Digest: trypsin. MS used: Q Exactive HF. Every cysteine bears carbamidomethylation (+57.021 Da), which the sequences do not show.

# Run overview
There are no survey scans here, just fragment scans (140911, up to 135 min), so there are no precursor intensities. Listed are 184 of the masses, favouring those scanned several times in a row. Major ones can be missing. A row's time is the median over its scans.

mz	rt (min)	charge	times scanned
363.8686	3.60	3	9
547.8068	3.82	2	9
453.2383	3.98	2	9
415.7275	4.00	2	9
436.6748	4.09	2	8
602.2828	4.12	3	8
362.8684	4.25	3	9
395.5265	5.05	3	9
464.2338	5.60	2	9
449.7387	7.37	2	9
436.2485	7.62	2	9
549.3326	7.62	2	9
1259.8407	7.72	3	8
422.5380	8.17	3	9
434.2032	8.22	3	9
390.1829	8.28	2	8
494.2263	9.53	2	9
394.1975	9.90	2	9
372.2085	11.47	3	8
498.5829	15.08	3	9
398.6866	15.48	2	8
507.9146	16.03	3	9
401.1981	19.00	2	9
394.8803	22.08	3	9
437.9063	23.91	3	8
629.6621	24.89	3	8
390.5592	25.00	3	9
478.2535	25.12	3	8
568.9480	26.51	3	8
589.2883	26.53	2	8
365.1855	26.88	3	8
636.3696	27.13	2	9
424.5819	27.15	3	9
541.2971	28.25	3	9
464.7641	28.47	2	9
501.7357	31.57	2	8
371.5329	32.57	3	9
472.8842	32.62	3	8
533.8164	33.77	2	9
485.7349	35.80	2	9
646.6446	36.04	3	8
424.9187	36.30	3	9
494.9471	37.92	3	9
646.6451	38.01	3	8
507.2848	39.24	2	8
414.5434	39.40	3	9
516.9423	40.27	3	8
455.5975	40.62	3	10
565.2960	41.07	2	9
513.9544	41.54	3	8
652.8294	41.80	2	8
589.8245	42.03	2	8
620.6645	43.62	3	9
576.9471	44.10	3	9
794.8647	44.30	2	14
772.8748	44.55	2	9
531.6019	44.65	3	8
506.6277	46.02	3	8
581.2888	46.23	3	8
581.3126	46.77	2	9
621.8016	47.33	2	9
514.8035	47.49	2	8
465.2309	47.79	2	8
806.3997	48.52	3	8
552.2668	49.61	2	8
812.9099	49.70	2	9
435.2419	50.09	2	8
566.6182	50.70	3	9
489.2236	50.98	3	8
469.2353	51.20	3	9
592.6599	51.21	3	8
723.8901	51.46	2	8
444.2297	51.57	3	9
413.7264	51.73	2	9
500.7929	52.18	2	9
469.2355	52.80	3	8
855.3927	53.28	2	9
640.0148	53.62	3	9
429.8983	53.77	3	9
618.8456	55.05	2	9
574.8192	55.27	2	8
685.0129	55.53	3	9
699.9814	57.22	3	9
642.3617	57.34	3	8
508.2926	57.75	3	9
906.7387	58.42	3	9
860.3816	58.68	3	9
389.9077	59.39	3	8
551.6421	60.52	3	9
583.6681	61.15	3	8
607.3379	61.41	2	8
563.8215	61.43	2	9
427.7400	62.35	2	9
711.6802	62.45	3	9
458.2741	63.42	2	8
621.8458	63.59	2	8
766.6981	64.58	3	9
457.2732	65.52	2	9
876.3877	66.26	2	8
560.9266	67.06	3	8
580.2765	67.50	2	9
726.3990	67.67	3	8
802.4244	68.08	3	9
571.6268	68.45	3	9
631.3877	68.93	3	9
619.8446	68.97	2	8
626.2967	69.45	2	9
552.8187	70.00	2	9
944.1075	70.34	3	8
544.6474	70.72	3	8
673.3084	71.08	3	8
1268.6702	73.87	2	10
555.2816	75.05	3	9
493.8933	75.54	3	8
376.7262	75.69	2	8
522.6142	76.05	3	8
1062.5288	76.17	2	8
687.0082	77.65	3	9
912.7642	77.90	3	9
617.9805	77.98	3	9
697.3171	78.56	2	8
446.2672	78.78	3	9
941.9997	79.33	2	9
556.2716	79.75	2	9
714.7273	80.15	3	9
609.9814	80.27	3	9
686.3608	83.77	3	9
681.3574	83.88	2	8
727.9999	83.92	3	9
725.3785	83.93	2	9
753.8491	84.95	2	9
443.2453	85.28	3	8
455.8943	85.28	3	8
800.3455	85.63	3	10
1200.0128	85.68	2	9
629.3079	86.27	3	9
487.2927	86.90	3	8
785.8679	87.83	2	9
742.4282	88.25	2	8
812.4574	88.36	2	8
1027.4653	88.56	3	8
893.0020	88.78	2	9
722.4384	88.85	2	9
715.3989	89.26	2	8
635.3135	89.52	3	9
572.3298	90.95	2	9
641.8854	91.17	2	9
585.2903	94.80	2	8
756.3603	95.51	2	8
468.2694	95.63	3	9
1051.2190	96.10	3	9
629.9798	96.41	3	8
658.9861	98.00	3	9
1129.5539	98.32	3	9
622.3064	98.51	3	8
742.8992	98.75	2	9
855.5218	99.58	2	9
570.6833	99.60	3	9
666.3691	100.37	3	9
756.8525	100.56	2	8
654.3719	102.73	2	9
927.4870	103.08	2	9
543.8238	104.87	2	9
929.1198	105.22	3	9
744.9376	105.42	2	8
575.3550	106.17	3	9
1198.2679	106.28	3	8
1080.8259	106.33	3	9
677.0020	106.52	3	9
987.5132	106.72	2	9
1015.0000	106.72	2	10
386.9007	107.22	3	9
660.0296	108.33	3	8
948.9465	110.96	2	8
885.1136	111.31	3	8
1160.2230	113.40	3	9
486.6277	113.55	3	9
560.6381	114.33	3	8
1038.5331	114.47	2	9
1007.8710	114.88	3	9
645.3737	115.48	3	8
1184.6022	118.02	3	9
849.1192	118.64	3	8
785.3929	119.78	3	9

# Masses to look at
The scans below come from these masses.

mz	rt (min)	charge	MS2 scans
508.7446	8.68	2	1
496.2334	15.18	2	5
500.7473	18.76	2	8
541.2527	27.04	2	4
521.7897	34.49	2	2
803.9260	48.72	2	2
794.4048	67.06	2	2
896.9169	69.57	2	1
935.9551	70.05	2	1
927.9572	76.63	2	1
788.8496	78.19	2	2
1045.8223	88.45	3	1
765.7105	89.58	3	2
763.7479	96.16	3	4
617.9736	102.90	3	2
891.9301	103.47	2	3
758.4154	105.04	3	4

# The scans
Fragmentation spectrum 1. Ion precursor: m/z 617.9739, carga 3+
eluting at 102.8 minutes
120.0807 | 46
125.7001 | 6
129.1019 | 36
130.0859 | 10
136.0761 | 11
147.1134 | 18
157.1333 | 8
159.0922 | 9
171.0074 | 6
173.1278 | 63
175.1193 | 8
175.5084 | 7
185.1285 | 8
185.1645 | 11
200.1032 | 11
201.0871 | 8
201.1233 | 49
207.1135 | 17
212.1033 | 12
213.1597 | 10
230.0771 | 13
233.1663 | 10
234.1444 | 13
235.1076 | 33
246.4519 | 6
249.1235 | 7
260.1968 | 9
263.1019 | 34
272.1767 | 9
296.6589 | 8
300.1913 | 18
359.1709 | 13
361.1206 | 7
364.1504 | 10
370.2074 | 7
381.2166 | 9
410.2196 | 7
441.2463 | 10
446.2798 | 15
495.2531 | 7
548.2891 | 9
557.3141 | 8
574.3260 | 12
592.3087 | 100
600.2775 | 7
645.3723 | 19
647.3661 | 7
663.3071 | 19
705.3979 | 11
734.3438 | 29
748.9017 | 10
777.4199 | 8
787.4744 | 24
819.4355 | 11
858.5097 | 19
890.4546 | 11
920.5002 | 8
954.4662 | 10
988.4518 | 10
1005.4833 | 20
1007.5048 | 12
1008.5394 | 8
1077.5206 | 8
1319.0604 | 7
Peak labels: 120.0807 [immonium F], 129.1019 [y1-H2O], 130.0859 [y1-NH3], 147.1134 [y1], 159.0922 [immonium W], 260.1968 [y2], 359.1709 [b7-NH3^2], 361.1206 [internal DNM], 446.2798 [y3], 548.2891 [b5], 557.3141 [y4-NH3], 574.3260 [y4], 645.3723 [y5], 663.3071 [b6], 734.3438 [b7], 890.4546 [y7], 988.4518 [y8-NH3], 1005.4833 [y8]
Best candidate: SGKFQDAIDNMAQWLK, confident

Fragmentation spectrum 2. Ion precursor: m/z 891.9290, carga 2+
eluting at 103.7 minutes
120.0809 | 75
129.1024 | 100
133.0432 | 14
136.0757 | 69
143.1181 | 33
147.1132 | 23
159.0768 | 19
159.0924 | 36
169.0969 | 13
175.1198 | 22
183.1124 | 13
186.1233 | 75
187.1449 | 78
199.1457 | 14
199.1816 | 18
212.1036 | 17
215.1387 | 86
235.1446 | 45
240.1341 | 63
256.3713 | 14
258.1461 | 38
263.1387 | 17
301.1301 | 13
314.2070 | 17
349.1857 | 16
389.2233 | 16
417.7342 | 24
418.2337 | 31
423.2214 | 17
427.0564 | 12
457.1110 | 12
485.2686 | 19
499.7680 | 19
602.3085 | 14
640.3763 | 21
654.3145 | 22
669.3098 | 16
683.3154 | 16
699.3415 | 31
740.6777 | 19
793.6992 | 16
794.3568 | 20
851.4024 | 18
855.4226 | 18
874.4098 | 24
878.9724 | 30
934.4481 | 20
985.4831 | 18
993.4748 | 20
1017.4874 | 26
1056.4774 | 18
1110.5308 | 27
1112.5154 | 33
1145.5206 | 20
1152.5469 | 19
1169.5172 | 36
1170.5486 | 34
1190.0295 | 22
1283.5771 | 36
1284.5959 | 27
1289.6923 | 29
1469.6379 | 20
Peak labels: 120.0809 [immonium F], 129.1024 [y1-H2O], 133.0432 [immonium C(cam)], 147.1132 [y1], 159.0924 [immonium W], 187.1449 [a2], 215.1387 [b2], 258.1461 [y2-H2O], 314.2070 [b3], 423.2214 [y3], 654.3145 [b6-NH3], 699.3415 [y5], 855.4226 [y7], 1112.5154 [y9], 1169.5172 [y10], 1283.5771 [y11], 1469.6379 [y12]
Best candidate: TIVWNGPCGVFEFEK, confident

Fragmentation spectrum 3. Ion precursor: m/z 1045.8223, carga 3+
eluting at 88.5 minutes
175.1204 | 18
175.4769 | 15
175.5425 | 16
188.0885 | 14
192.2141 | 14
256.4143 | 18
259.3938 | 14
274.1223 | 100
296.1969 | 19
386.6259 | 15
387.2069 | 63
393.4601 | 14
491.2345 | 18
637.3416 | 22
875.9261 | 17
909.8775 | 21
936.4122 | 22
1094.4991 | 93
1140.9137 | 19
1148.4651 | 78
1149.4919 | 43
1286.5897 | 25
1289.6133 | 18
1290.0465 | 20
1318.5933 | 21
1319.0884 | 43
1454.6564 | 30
Peak labels: 175.1204 [y1], 274.1223 [b2], 387.2069 [b3], 491.2345 [y4], 936.4122 [y8], 1094.4991 [y19^2], 1148.4651 [y10]
Best candidate: LCLIGGVSM[Oxidation]PPVDECTLKPDLCGDGVCR via the M+1 peak, probable

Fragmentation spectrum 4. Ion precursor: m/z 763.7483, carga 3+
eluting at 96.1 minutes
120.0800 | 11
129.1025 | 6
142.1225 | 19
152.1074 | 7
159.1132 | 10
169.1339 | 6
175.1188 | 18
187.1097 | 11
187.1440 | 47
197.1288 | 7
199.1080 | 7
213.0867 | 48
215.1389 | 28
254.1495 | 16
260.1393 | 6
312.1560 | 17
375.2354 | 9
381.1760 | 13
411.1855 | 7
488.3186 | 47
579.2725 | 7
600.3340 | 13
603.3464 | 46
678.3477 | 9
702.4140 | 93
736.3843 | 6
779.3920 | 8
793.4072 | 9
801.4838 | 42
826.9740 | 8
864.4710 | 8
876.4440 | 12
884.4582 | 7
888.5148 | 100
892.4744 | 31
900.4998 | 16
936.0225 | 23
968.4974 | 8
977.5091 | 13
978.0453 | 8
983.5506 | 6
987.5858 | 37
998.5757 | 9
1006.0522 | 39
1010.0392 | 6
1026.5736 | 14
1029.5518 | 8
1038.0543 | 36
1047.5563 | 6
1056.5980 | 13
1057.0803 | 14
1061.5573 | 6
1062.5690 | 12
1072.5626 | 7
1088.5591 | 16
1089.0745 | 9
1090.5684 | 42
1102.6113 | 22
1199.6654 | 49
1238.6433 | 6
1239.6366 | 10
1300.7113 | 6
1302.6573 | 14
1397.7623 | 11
Peak labels: 120.0800 [immonium F], 159.1132 [internal VS-CO], 175.1188 [y1], 187.1097 [internal VS], 187.1440 [a2], 197.1288 [b2-H2O], 199.1080 [internal PT], 213.0867 [internal PD], 215.1389 [b2], 254.1495 [b3-H2O], 312.1560 [internal PDV], 375.2354 [y3], 411.1855 [internal PTPD], 488.3186 [y4], 600.3340 [y11^2], 603.3464 [y5], 702.4140 [y6], 793.4072 [b7], 801.4838 [y7], 826.9740 [y15^2], 864.4710 [a8], 888.5148 [y8], 892.4744 [b8], 900.4998 [y16^2], 936.0225 [y17^2], 987.5858 [y9], 1006.0522 [y19-CH4SO^2], 1026.5736 [b10-CH4SO], 1038.0543 [y19^2], 1072.5626 [b10-H2O], 1090.5684 [b10], 1102.6113 [y10], 1199.6654 [y11], 1300.7113 [y12], 1302.6573 [b12], 1397.7623 [y13]
Best candidate: LTGM[Oxidation]AFRVPTPDVSVVDLTVR, confident

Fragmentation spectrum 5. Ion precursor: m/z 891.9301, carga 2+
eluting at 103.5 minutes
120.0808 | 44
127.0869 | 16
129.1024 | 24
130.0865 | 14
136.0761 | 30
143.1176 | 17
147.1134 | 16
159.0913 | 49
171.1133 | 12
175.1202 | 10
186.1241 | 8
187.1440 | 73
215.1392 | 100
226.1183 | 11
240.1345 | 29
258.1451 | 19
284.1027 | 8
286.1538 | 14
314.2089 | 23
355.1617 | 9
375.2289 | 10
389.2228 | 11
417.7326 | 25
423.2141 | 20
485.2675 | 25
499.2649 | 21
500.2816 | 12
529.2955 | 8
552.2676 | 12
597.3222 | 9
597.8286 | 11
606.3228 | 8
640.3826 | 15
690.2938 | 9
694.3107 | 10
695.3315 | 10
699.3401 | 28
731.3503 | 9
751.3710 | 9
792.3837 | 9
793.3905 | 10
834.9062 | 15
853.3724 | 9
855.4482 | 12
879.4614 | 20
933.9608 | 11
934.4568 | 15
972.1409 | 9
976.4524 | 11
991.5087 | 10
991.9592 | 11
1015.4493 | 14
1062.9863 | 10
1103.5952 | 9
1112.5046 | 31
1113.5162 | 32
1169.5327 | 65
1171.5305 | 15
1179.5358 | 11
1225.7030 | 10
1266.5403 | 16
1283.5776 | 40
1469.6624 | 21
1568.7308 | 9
The same precursor as scan 2 and at about the same time. The peaks in common include scan 2's b2, b3, y1, y5, y9, y10, y11 and y12.
Peak labels: 120.0808 [immonium F], 129.1024 [y1-H2O], 130.0865 [y1-NH3], 147.1134 [y1], 159.0913 [immonium W], 187.1440 [a2], 215.1392 [b2], 258.1451 [y2-H2O], 286.1538 [internal VW], 314.2089 [b3], 500.2816 [b4], 552.2676 [y4], 690.2938 [internal PCGVFE], 699.3401 [y5], 751.3710 [b7-NH3], 1015.4493 [y8], 1112.5046 [y9], 1113.5162 [y9 iso1], 1169.5327 [y10], 1266.5403 [y11-NH3], 1283.5776 [y11], 1469.6624 [y12], 1568.7308 [y13]
Best candidate: TIVWNGPCGVFEFEK, confident

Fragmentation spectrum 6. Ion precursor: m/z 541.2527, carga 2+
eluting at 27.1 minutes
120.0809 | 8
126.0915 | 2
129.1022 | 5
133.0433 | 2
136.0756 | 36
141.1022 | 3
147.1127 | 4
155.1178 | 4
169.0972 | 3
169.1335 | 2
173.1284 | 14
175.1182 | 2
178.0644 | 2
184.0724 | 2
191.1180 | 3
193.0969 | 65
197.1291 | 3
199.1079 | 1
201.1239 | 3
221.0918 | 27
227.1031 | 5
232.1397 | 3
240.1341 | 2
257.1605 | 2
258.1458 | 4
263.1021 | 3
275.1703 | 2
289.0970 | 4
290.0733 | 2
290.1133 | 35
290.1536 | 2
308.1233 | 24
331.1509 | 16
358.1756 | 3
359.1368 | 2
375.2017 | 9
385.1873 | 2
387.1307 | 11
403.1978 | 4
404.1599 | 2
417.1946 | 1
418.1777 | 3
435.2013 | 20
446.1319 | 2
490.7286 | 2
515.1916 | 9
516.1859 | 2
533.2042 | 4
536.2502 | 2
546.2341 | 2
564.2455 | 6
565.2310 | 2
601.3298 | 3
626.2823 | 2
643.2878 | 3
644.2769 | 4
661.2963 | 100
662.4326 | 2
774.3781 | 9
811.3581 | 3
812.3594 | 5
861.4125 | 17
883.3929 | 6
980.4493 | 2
Peak labels: 129.1022 [y1-H2O], 133.0433 [immonium C(cam)], 136.0756 [immonium Y], 147.1127 [y1], 173.1284 [internal SL-CO], 193.0969 [a2], 199.1079 [internal PE-CO], 201.1239 [internal SL], 221.0918 [b2], 227.1031 [internal PE], 257.1605 [y2-H2O], 258.1458 [y2-NH3], 275.1703 [y2], 289.0970 [internal CQ], 290.1133 [b3-H2O], 308.1233 [b3], 331.1509 [y5^2], 387.1307 [internal PEC], 403.1978 [b4-H2O], 418.1777 [y3-NH3], 435.2013 [y3], 515.1916 [internal PECQ], 546.2341 [y4-H2O], 564.2455 [y4], 643.2878 [y5-H2O], 661.2963 [y5], 774.3781 [y6], 861.4125 [y7]
Best candidate: GYSLPECQK, confident

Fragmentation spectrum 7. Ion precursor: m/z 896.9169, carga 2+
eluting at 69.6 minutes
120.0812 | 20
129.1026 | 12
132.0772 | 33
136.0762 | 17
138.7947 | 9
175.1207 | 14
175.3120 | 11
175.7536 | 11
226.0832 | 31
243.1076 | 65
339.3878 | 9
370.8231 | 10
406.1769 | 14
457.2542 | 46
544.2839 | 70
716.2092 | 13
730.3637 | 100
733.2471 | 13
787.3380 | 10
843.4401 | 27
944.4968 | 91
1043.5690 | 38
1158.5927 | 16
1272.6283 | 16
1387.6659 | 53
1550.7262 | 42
Peak labels: 136.0762 [immonium Y], 175.1207 [y1], 226.0832 [b2-NH3], 243.1076 [b2], 406.1769 [b3], 457.2542 [y4], 544.2839 [y5], 730.3637 [y6], 733.2471 [b6-NH3], 843.4401 [y7], 944.4968 [y8], 1043.5690 [y9], 1158.5927 [y10], 1272.6283 [y11], 1387.6659 [y12], 1550.7262 [y13]
Best candidate: NQYDNDVTIWSPQGR, confident

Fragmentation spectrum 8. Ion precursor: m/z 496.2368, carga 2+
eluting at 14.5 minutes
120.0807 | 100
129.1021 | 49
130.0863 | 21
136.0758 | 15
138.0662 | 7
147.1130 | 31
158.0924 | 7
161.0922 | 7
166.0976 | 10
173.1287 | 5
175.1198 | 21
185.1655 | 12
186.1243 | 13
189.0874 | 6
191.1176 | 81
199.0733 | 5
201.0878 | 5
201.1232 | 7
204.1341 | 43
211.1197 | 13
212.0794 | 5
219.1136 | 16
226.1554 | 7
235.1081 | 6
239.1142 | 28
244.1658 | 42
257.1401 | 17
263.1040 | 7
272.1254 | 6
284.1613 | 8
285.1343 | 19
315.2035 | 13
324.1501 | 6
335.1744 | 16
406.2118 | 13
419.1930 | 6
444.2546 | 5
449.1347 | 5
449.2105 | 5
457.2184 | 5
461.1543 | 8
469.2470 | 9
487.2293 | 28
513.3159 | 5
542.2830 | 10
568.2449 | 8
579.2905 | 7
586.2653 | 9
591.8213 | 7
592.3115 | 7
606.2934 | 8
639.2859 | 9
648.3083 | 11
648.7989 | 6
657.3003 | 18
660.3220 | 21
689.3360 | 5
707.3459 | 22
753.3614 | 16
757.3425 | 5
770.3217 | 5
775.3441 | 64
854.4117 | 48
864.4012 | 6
Peak labels: no ion series assigned
Best candidate: no confident match

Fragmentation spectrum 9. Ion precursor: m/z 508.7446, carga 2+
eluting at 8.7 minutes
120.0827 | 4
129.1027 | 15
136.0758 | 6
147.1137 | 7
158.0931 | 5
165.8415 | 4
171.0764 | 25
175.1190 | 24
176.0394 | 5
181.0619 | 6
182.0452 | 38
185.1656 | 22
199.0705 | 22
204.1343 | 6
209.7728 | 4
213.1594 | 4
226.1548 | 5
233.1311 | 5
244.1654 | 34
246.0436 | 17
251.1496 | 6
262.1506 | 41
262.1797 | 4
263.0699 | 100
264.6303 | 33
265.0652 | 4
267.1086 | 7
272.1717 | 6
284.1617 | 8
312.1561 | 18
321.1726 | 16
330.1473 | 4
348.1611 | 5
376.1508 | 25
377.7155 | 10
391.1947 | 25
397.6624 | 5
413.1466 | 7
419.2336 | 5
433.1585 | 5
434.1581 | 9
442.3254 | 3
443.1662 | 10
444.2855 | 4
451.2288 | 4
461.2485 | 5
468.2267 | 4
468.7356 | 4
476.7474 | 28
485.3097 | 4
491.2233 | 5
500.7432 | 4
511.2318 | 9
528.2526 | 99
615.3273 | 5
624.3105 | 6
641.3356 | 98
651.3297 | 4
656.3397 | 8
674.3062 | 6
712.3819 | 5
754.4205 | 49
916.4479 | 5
Peak labels: 158.0931 [y1-NH3], 175.1190 [y1], 199.0705 [b2-CH4SO], 251.1496 [internal IH], 262.1506 [y2], 263.0699 [b2], 264.6303 [y4^2], 267.1086 [internal HE], 312.1561 [b3-CH4SO], 321.1726 [y5^2], 348.1611 [a3], 376.1508 [b3], 377.7155 [y6^2], 391.1947 [y3], 419.2336 [y7-CH4SO^2], 451.2288 [y7^2], 476.7474 [parent-CH4SO^2], 511.2318 [y4-NH3], 528.2526 [y4], 624.3105 [y5-NH3], 641.3356 [y5], 754.4205 [y6]
Best candidate: DM[Oxidation]IIHESR, confident

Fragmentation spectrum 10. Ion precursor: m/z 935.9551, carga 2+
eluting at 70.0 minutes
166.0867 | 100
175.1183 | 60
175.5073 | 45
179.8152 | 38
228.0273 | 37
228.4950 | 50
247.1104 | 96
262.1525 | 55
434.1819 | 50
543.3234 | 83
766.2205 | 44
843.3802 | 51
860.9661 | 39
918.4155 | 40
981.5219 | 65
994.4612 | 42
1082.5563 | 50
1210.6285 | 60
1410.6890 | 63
Peak labels: 175.1183 [y1], 247.1104 [b2], 262.1525 [y2], 543.3234 [y5], 981.5219 [y8], 1082.5563 [y9], 1210.6285 [y10], 1410.6890 [y12]
Best candidate: VM[Oxidation]VDAEQTYFQPAISR, confident

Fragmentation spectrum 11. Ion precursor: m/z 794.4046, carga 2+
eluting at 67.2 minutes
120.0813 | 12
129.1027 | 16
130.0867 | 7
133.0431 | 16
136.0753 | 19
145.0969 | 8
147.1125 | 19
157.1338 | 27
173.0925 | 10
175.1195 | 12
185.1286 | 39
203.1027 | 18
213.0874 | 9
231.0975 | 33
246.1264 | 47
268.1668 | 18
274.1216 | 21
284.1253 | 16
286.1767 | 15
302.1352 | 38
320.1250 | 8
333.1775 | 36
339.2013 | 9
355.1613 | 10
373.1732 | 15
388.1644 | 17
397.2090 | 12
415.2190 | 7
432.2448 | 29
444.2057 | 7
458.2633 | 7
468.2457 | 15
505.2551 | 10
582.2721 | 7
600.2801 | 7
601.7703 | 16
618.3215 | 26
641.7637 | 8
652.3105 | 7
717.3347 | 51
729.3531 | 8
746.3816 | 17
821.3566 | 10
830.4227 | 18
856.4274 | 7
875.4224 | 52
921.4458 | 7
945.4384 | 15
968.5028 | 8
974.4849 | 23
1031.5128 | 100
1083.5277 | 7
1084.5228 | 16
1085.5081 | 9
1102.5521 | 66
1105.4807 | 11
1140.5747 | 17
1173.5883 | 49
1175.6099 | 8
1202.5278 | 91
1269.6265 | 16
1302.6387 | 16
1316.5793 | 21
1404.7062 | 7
Peak labels: 129.1027 [y1-H2O], 130.0867 [y1-NH3], 145.0969 [internal AT-CO], 147.1125 [y1], 157.1338 [a2], 173.0925 [internal AT], 185.1286 [b2], 203.1027 [internal TE-CO], 213.0874 [internal TE-H2O], 231.0975 [internal TE], 268.1668 [b3-H2O], 284.1253 [internal ATE-H2O], 286.1767 [b3], 302.1352 [internal ATE], 333.1775 [y3], 373.1732 [internal ATEA], 397.2090 [b4-H2O], 415.2190 [b4], 432.2448 [y4], 468.2457 [b5-H2O], 618.3215 [y5], 729.3531 [y6-NH3], 746.3816 [y6], 875.4224 [y7], 974.4849 [y8], 1031.5128 [y9], 1102.5521 [y10], 1173.5883 [y11], 1302.6387 [y12]
Best candidate: LATEAAGVEQWVGEK, confident

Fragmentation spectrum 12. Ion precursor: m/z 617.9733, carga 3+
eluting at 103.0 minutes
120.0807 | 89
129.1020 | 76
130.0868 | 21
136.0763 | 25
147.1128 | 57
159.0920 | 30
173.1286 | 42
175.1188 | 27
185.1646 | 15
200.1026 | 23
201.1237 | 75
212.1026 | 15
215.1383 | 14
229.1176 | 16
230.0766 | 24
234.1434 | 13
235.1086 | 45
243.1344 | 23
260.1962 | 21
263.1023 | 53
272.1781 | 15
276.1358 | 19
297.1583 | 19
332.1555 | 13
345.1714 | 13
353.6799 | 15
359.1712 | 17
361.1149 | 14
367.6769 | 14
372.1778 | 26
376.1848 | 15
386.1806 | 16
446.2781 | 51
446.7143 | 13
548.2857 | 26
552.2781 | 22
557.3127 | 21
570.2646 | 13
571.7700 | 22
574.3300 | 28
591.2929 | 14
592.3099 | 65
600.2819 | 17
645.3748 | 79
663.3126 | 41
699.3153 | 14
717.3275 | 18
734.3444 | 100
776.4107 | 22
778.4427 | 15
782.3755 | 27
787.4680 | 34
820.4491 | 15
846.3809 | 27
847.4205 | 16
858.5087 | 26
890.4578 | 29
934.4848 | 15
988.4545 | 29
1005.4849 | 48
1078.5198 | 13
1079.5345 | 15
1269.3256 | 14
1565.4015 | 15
Same precursor as scan 1 and at about the same time. The peaks in common include scan 1's b7, y1, y2, y3, y4, y5, y7 and y8.
Peak labels: 120.0807 [immonium F], 129.1020 [y1-H2O], 130.0868 [y1-NH3], 147.1128 [y1], 159.0920 [immonium W], 200.1026 [internal AQ], 201.1237 [internal ID-CO], 229.1176 [internal ID], 230.0766 [internal DN], 260.1962 [y2], 276.1358 [internal FQ], 332.1555 [b6^2], 361.1149 [internal DNM], 367.6769 [b7^2], 386.1806 [internal AQW], 446.2781 [y3], 548.2857 [b5], 557.3127 [y4-NH3], 574.3300 [y4], 645.3748 [y5], 663.3126 [b6], 717.3275 [b7-NH3], 734.3444 [b7], 776.4107 [y6], 847.4205 [b8], 890.4578 [y7], 988.4545 [y8-NH3], 1005.4849 [y8]
Best candidate: SGKFQDAIDNMAQWLK, confident

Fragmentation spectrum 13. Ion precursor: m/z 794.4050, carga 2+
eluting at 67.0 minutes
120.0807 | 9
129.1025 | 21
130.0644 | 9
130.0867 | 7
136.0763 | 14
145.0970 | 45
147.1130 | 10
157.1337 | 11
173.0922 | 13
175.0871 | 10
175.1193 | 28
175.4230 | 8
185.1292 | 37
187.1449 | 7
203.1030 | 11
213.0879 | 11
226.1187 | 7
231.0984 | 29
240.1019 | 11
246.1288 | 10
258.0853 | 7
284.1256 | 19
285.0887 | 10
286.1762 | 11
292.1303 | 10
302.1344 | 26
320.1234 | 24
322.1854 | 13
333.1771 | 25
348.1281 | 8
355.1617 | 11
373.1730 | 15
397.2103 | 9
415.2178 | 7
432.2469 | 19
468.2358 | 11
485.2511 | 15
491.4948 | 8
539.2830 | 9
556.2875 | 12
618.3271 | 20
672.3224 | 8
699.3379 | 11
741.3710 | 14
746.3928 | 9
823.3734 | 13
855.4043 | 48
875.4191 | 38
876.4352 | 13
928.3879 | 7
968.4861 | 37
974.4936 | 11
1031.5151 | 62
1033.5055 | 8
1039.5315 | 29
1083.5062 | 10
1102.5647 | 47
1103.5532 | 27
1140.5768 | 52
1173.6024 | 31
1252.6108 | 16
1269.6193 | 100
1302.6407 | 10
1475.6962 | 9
Same precursor as scan 11 and at about the same time. Recurring here: that scan's y5, y6, y7, y8, y9, y10, y11 and y12.
Peak labels: 129.1025 [y1-H2O], 130.0867 [y1-NH3], 147.1130 [y1], 157.1337 [a2], 185.1292 [b2], 284.1256 [internal ATE-H2O], 286.1762 [b3], 302.1344 [internal ATE], 333.1771 [y3], 373.1730 [internal ATEA], 397.2103 [b4-H2O], 415.2178 [b4], 432.2469 [y4], 539.2830 [b6-H2O], 618.3271 [y5], 746.3928 [y6], 875.4191 [y7], 974.4936 [y8], 1031.5151 [y9], 1102.5647 [y10], 1173.6024 [y11], 1302.6407 [y12]
Best candidate: LATEAAGVEQWVGEK, confident

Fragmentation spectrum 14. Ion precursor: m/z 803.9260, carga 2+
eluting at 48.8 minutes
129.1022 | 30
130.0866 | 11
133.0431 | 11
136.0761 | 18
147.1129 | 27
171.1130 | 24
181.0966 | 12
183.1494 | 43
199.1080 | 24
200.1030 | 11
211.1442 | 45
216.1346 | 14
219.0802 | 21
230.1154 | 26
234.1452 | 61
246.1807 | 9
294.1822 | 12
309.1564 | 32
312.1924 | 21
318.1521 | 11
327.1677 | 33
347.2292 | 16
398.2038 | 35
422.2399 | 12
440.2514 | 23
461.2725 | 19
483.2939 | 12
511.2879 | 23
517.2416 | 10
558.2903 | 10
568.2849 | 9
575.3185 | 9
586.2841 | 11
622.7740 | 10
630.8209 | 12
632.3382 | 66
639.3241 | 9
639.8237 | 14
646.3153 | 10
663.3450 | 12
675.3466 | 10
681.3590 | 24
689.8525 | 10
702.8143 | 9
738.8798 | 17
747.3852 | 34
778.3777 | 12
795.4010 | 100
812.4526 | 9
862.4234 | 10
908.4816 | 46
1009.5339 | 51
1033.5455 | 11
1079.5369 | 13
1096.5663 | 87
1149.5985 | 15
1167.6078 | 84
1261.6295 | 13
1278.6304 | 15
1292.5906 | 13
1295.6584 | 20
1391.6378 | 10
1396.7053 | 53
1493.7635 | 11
Peak labels: 129.1022 [y1-H2O], 130.0866 [y1-NH3], 136.0761 [immonium Y], 147.1129 [y1], 171.1130 [internal PT-CO], 181.0966 [internal PT-H2O], 183.1494 [a2], 199.1080 [internal PT], 200.1030 [internal QA], 211.1442 [b2], 216.1346 [y2-H2O], 230.1154 [internal TQ], 234.1452 [y2], 294.1822 [b3-H2O], 309.1564 [internal PTQ-H2O], 312.1924 [b3], 327.1677 [internal PTQ], 347.2292 [y3], 398.2038 [y7^2], 422.2399 [b4-H2O], 440.2514 [b4], 461.2725 [y4], 483.2939 [a5], 511.2879 [b5], 558.2903 [y5-NH3], 575.3185 [y5], 586.2841 [internal PTQAST], 632.3382 [y6], 639.3241 [y12-H2O^2], 639.8237 [y12-NH3^2], 681.3590 [b7-H2O], 689.8525 [y13-H2O^2], 747.3852 [y14^2], 778.3777 [y7-NH3], 795.4010 [y7], 812.4526 [b8], 908.4816 [y8], 1009.5339 [y9], 1079.5369 [y10-NH3], 1096.5663 [y10], 1149.5985 [y11-H2O], 1167.6078 [y11], 1278.6304 [y12-NH3], 1295.6584 [y12], 1396.7053 [y13], 1493.7635 [y14]
Best candidate: LPTQASTLYGNNISK, confident

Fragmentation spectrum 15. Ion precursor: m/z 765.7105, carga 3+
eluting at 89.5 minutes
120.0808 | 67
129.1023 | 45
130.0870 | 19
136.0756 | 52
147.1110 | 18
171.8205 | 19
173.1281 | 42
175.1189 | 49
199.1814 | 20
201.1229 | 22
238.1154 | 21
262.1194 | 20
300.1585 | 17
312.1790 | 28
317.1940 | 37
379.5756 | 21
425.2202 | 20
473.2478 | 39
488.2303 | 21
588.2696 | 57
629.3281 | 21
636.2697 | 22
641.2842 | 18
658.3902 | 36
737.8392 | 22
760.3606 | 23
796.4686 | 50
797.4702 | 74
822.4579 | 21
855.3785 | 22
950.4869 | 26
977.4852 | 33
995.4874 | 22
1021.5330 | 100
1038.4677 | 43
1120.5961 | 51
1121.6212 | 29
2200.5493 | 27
Peak labels: 136.0756 [immonium Y], 175.1189 [y1], 201.1229 [a2], 317.1940 [y3], 588.2696 [b10^2], 629.3281 [y11^2], 658.3902 [y6], 737.8392 [b13^2], 950.4869 [y8], 1021.5330 [y9], 1038.4677 [b9], 1120.5961 [y10]
Best candidate: LDNCHSTPIHVAEYLLDAAR, probable

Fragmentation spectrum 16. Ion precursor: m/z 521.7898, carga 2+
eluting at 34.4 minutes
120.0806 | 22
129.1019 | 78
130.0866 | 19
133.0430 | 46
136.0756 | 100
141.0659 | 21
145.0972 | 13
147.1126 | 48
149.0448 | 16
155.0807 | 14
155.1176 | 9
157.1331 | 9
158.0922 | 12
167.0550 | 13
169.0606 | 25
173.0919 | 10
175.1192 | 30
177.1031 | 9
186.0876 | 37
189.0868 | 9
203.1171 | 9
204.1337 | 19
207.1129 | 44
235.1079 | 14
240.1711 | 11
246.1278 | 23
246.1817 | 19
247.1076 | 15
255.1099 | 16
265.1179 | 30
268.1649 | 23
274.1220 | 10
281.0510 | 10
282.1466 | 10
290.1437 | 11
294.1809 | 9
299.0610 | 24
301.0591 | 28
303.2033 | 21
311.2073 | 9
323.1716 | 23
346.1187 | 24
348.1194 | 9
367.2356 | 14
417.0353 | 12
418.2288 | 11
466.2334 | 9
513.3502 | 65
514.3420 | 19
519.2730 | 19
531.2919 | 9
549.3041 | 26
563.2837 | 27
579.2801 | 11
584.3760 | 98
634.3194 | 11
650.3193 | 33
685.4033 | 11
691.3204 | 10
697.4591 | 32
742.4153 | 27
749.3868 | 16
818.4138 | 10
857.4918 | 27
Peak labels: 129.1019 [y1-H2O], 130.0866 [y1-NH3], 133.0430 [immonium C(cam)], 147.1126 [y1], 158.0922 [a2], 169.0606 [b2-NH3], 186.0876 [b2], 246.1817 [y2], 268.1649 [internal PGI], 346.1187 [b3], 367.2356 [internal PGIV], 584.3760 [y6], 697.4591 [y7], 857.4918 [y8]
Best candidate: ANCIAPGIVK, confident

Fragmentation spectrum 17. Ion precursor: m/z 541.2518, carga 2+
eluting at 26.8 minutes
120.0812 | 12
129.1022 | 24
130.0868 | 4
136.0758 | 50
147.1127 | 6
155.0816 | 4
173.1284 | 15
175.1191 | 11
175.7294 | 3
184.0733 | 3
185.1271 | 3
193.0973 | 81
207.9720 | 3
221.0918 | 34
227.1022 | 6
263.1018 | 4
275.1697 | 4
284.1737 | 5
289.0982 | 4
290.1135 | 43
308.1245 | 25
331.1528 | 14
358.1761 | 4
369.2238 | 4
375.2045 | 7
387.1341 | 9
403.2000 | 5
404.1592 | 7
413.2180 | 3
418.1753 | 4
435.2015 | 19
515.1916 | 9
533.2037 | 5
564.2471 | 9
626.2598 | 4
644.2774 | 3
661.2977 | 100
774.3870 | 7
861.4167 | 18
Same precursor as scan 6 and at about the same time. The peaks in common include that scan's y1, y2, y3, y4, y5, y5^2, y6 and y7.
Peak labels: 129.1022 [y1-H2O], 130.0868 [y1-NH3], 136.0758 [immonium Y], 147.1127 [y1], 193.0973 [a2], 221.0918 [b2], 227.1022 [internal PE], 275.1697 [y2], 289.0982 [internal CQ], 290.1135 [b3-H2O], 308.1245 [b3], 331.1528 [y5^2], 387.1341 [internal PEC], 403.2000 [b4-H2O], 418.1753 [y3-NH3], 435.2015 [y3], 515.1916 [internal PECQ], 564.2471 [y4], 644.2774 [y5-NH3], 661.2977 [y5], 774.3870 [y6], 861.4167 [y7]
Best candidate: GYSLPECQK, confident

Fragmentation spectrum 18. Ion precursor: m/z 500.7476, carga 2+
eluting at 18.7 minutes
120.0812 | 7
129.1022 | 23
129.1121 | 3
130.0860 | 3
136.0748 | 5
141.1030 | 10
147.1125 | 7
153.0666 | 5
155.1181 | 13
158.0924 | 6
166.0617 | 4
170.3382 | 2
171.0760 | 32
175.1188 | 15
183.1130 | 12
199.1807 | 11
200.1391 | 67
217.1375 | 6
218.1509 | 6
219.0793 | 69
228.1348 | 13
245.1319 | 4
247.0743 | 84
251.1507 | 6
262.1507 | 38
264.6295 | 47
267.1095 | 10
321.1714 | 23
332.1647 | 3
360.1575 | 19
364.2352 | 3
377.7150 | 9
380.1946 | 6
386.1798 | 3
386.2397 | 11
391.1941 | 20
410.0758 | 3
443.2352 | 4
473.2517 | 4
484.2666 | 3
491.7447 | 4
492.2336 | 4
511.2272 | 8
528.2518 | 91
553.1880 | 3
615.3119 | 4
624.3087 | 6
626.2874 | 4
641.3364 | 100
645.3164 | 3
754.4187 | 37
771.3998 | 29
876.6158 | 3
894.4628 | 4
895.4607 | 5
Against scan 9, the neutral mass is about 15.99 Da lighter. Recurring here: scan 9's y2, y3, y4, y4^2, y5, y5^2, y6 and y6^2. Moved by the same mass, divided by the ion's charge: that scan's b2 to 247.0743, b3 to 360.1575, y7^2 to 443.2352.
Peak labels: 129.1121 [immonium R], 158.0924 [y1-NH3], 175.1188 [y1], 217.1375 [internal MI-CO], 219.0793 [a2], 245.1319 [internal MI], 247.0743 [b2], 251.1507 [internal IH], 262.1507 [y2], 264.6295 [y4^2], 267.1095 [internal HE], 321.1714 [y5^2], 332.1647 [a3], 360.1575 [b3], 364.2352 [internal IIH], 377.7150 [y6^2], 380.1946 [internal IHE], 391.1941 [y3], 443.2352 [y7^2], 491.7447 [parent-H2O^2], 492.2336 [parent-NH3^2], 511.2272 [y4-NH3], 528.2518 [y4], 624.3087 [y5-NH3], 641.3364 [y5], 754.4187 [y6]
Best candidate: DMIIHESR, confident

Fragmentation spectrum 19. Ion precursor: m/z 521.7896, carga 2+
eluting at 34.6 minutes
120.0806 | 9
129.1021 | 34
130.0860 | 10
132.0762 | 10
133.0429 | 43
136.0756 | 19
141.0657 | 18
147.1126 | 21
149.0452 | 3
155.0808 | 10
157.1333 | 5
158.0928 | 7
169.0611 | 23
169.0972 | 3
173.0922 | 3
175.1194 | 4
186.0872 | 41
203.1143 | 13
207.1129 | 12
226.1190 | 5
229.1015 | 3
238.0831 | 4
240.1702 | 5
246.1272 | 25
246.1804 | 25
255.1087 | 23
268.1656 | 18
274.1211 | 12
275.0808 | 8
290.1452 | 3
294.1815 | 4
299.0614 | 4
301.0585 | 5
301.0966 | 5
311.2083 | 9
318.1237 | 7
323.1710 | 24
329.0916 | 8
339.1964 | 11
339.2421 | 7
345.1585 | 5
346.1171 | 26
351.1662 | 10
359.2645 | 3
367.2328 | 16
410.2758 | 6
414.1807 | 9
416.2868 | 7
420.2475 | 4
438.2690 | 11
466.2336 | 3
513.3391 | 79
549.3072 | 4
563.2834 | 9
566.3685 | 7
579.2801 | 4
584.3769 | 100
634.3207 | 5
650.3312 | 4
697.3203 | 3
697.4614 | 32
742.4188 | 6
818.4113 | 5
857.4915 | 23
The same precursor as scan 16 and at about the same time. Shared peaks include scan 16's b2, b3, y1, y2, y6, y7 and y8.
Peak labels: 129.1021 [y1-H2O], 130.0860 [y1-NH3], 133.0429 [immonium C(cam)], 147.1126 [y1], 155.0808 [internal PG], 158.0928 [a2], 169.0611 [b2-NH3], 169.0972 [internal AP], 186.0872 [b2], 226.1190 [internal APG], 246.1272 [internal CI-CO], 246.1804 [y2], 268.1656 [internal PGI], 274.1211 [internal CI], 275.0808 [internal NC], 318.1237 [a3], 329.0916 [b3-NH3], 345.1585 [internal CIA], 346.1171 [b3], 359.2645 [y3], 367.2328 [internal PGIV], 416.2868 [y4], 513.3391 [y5], 584.3769 [y6], 697.4614 [y7], 857.4915 [y8]
Best candidate: ANCIAPGIVK, confident

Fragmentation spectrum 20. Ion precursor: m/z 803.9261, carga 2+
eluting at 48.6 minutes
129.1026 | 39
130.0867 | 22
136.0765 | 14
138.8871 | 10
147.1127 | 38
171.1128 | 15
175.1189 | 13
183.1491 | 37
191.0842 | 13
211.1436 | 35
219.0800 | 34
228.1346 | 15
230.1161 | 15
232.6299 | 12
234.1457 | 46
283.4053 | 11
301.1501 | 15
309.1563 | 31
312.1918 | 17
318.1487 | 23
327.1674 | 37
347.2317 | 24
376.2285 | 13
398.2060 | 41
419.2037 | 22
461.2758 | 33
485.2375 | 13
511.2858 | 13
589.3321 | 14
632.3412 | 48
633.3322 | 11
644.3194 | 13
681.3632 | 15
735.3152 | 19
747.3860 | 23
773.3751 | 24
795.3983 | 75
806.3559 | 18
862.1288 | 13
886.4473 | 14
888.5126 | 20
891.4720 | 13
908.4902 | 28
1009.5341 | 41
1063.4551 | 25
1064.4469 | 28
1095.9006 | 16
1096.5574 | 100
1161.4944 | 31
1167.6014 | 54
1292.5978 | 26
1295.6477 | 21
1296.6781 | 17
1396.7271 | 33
Same precursor as scan 14 and at about the same time. The peaks in common include scan 14's y7^2, y8, y9, y10, y11, y12, y13 and y14^2.
Peak labels: 129.1026 [y1-H2O], 130.0867 [y1-NH3], 136.0765 [immonium Y], 147.1127 [y1], 183.1491 [a2], 211.1436 [b2], 228.1346 [internal NI], 230.1161 [internal TQ], 234.1457 [y2], 301.1501 [internal TQA], 309.1563 [internal PTQ-H2O], 312.1918 [b3], 327.1674 [internal PTQ], 347.2317 [y3], 398.2060 [y7^2], 461.2758 [y4], 485.2375 [internal PTQAS], 511.2858 [b5], 632.3412 [y6], 681.3632 [b7-H2O], 747.3860 [y14^2], 795.3983 [y7], 891.4720 [y8-NH3], 908.4902 [y8], 1009.5341 [y9], 1096.5574 [y10], 1167.6014 [y11], 1295.6477 [y12], 1396.7271 [y13]
Best candidate: LPTQASTLYGNNISK, confident

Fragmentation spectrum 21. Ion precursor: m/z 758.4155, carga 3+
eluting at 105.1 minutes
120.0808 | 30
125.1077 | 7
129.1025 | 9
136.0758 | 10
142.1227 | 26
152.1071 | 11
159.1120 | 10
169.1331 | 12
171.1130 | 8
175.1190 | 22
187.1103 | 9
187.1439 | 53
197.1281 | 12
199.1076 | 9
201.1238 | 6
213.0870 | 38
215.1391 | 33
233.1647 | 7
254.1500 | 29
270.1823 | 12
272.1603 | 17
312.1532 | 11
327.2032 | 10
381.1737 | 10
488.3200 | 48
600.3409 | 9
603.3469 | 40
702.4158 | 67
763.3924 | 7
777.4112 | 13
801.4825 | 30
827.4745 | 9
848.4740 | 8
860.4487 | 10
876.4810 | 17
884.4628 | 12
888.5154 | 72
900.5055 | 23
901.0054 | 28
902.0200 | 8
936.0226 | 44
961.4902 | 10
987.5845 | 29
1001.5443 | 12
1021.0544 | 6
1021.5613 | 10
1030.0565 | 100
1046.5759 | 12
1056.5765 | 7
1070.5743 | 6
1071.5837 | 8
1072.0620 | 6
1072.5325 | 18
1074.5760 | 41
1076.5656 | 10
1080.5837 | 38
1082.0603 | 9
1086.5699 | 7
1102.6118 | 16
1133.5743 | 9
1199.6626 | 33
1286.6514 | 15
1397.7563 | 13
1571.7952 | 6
Against scan 4, this peptide measures about 16.00 Da lighter. Shared peaks include that scan's y8, y9, y10, y11, y11^2, y13, y16^2 and y17^2. Shifted by that mass, divided by the ion's charge: that scan's b7 to 777.4112, b8 to 876.4810, b10 to 1074.5760, b12 to 1286.6514, y19^2 to 1030.0565.
Peak labels: 120.0808 [immonium F], 171.1130 [internal PT-CO], 175.1190 [y1], 187.1439 [a2], 197.1281 [b2-H2O], 199.1076 [internal PT], 201.1238 [internal TV], 213.0870 [internal PD], 215.1391 [b2], 254.1500 [b3-H2O], 272.1603 [b3], 312.1532 [internal PDV], 488.3200 [y4], 600.3409 [y11^2], 603.3469 [y5], 702.4158 [y6], 777.4112 [b7], 801.4825 [y7], 876.4810 [b8], 884.4628 [b17-H2O^2], 888.5154 [y8], 900.5055 [y16^2], 901.0054 [y16^2 iso1], 936.0226 [y17^2], 987.5845 [y9], 1001.5443 [y18^2], 1021.0544 [y19-H2O^2], 1021.5613 [y19-H2O^2 iso1], 1030.0565 [y19^2], 1046.5759 [a10], 1056.5765 [b10-H2O], 1071.5837 [y20-H2O^2], 1072.0620 [y20-NH3^2], 1074.5760 [b10], 1080.5837 [y20^2], 1102.6118 [y10], 1199.6626 [y11], 1286.6514 [b12], 1397.7563 [y13]
Best candidate: LTGMAFRVPTPDVSVVDLTVR, confident

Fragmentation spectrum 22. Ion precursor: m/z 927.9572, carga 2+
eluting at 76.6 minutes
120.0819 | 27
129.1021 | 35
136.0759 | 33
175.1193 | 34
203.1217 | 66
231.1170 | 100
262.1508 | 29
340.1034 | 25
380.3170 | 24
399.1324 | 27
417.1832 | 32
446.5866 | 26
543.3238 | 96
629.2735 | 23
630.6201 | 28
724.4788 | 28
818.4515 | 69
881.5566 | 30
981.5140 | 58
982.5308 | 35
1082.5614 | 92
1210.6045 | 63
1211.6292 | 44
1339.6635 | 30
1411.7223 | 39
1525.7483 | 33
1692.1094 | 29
Compared with scan 10, the neutral mass is about 16.00 Da lighter. Shared peaks include that scan's y1, y2, y5, y8 and y9. Moved by the same mass: scan 10's b2 to 231.1170.
Peak labels: 120.0819 [immonium F], 136.0759 [immonium Y], 175.1193 [y1], 203.1217 [a2], 231.1170 [b2], 262.1508 [y2], 417.1832 [internal MVDA], 543.3238 [y5], 818.4515 [y7], 981.5140 [y8], 1082.5614 [y9], 1339.6635 [y11]
Best candidate: VMVDAEQTYFQPAISR, confident

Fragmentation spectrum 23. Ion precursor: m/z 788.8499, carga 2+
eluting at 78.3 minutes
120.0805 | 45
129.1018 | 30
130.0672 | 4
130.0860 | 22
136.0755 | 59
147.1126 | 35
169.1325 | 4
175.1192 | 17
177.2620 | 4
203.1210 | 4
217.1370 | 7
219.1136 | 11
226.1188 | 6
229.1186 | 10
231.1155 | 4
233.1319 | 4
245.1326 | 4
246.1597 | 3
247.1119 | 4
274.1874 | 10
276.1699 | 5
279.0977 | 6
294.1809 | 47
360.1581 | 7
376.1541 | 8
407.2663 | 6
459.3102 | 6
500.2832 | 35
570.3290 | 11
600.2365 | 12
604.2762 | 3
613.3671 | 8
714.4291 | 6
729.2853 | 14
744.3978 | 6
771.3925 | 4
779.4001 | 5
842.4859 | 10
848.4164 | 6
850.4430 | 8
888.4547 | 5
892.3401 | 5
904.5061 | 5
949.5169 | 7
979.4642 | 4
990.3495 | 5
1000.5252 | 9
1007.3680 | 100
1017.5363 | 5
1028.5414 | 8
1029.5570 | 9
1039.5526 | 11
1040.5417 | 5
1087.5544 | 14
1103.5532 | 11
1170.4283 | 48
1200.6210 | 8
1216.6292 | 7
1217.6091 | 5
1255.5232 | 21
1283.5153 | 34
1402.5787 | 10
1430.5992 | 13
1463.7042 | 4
Peak labels: 120.0805 [immonium F], 129.1018 [y1-H2O], 130.0860 [y1-NH3], 136.0755 [immonium Y], 147.1126 [y1], 276.1699 [y2-H2O], 279.0977 [internal YD], 294.1809 [y2], 407.2663 [y3], 570.3290 [y4], 600.2365 [b5], 729.2853 [b6], 848.4164 [y6], 892.3401 [b7], 990.3495 [b8-NH3], 1007.3680 [b8], 1170.4283 [b9], 1255.5232 [a10], 1283.5153 [b10], 1430.5992 [b11]
Best candidate: [Acetyl]-GNRDDEYDYLFK, confident

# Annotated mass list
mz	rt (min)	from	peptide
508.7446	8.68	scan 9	DM[Oxidation]IIHESR
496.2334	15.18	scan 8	unknown
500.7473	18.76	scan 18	DMIIHESR
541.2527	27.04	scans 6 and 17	GYSLPECQK
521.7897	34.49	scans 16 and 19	ANCIAPGIVK
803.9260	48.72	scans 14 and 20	LPTQASTLYGNNISK
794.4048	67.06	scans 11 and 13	LATEAAGVEQWVGEK
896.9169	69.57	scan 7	NQYDNDVTIWSPQGR
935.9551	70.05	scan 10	VM[Oxidation]VDAEQTYFQPAISR
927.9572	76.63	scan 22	VMVDAEQTYFQPAISR
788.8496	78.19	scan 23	[Acetyl]-GNRDDEYDYLFK
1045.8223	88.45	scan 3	LCLIGGVSM[Oxidation]PPVDECTLKPDLCGDGVCR via the M+1 peak
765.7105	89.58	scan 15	LDNCHSTPIHVAEYLLDAAR
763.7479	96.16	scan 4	LTGM[Oxidation]AFRVPTPDVSVVDLTVR
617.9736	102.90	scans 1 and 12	SGKFQDAIDNMAQWLK
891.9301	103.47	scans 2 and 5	TIVWNGPCGVFEFEK
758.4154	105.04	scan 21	LTGMAFRVPTPDVSVVDLTVR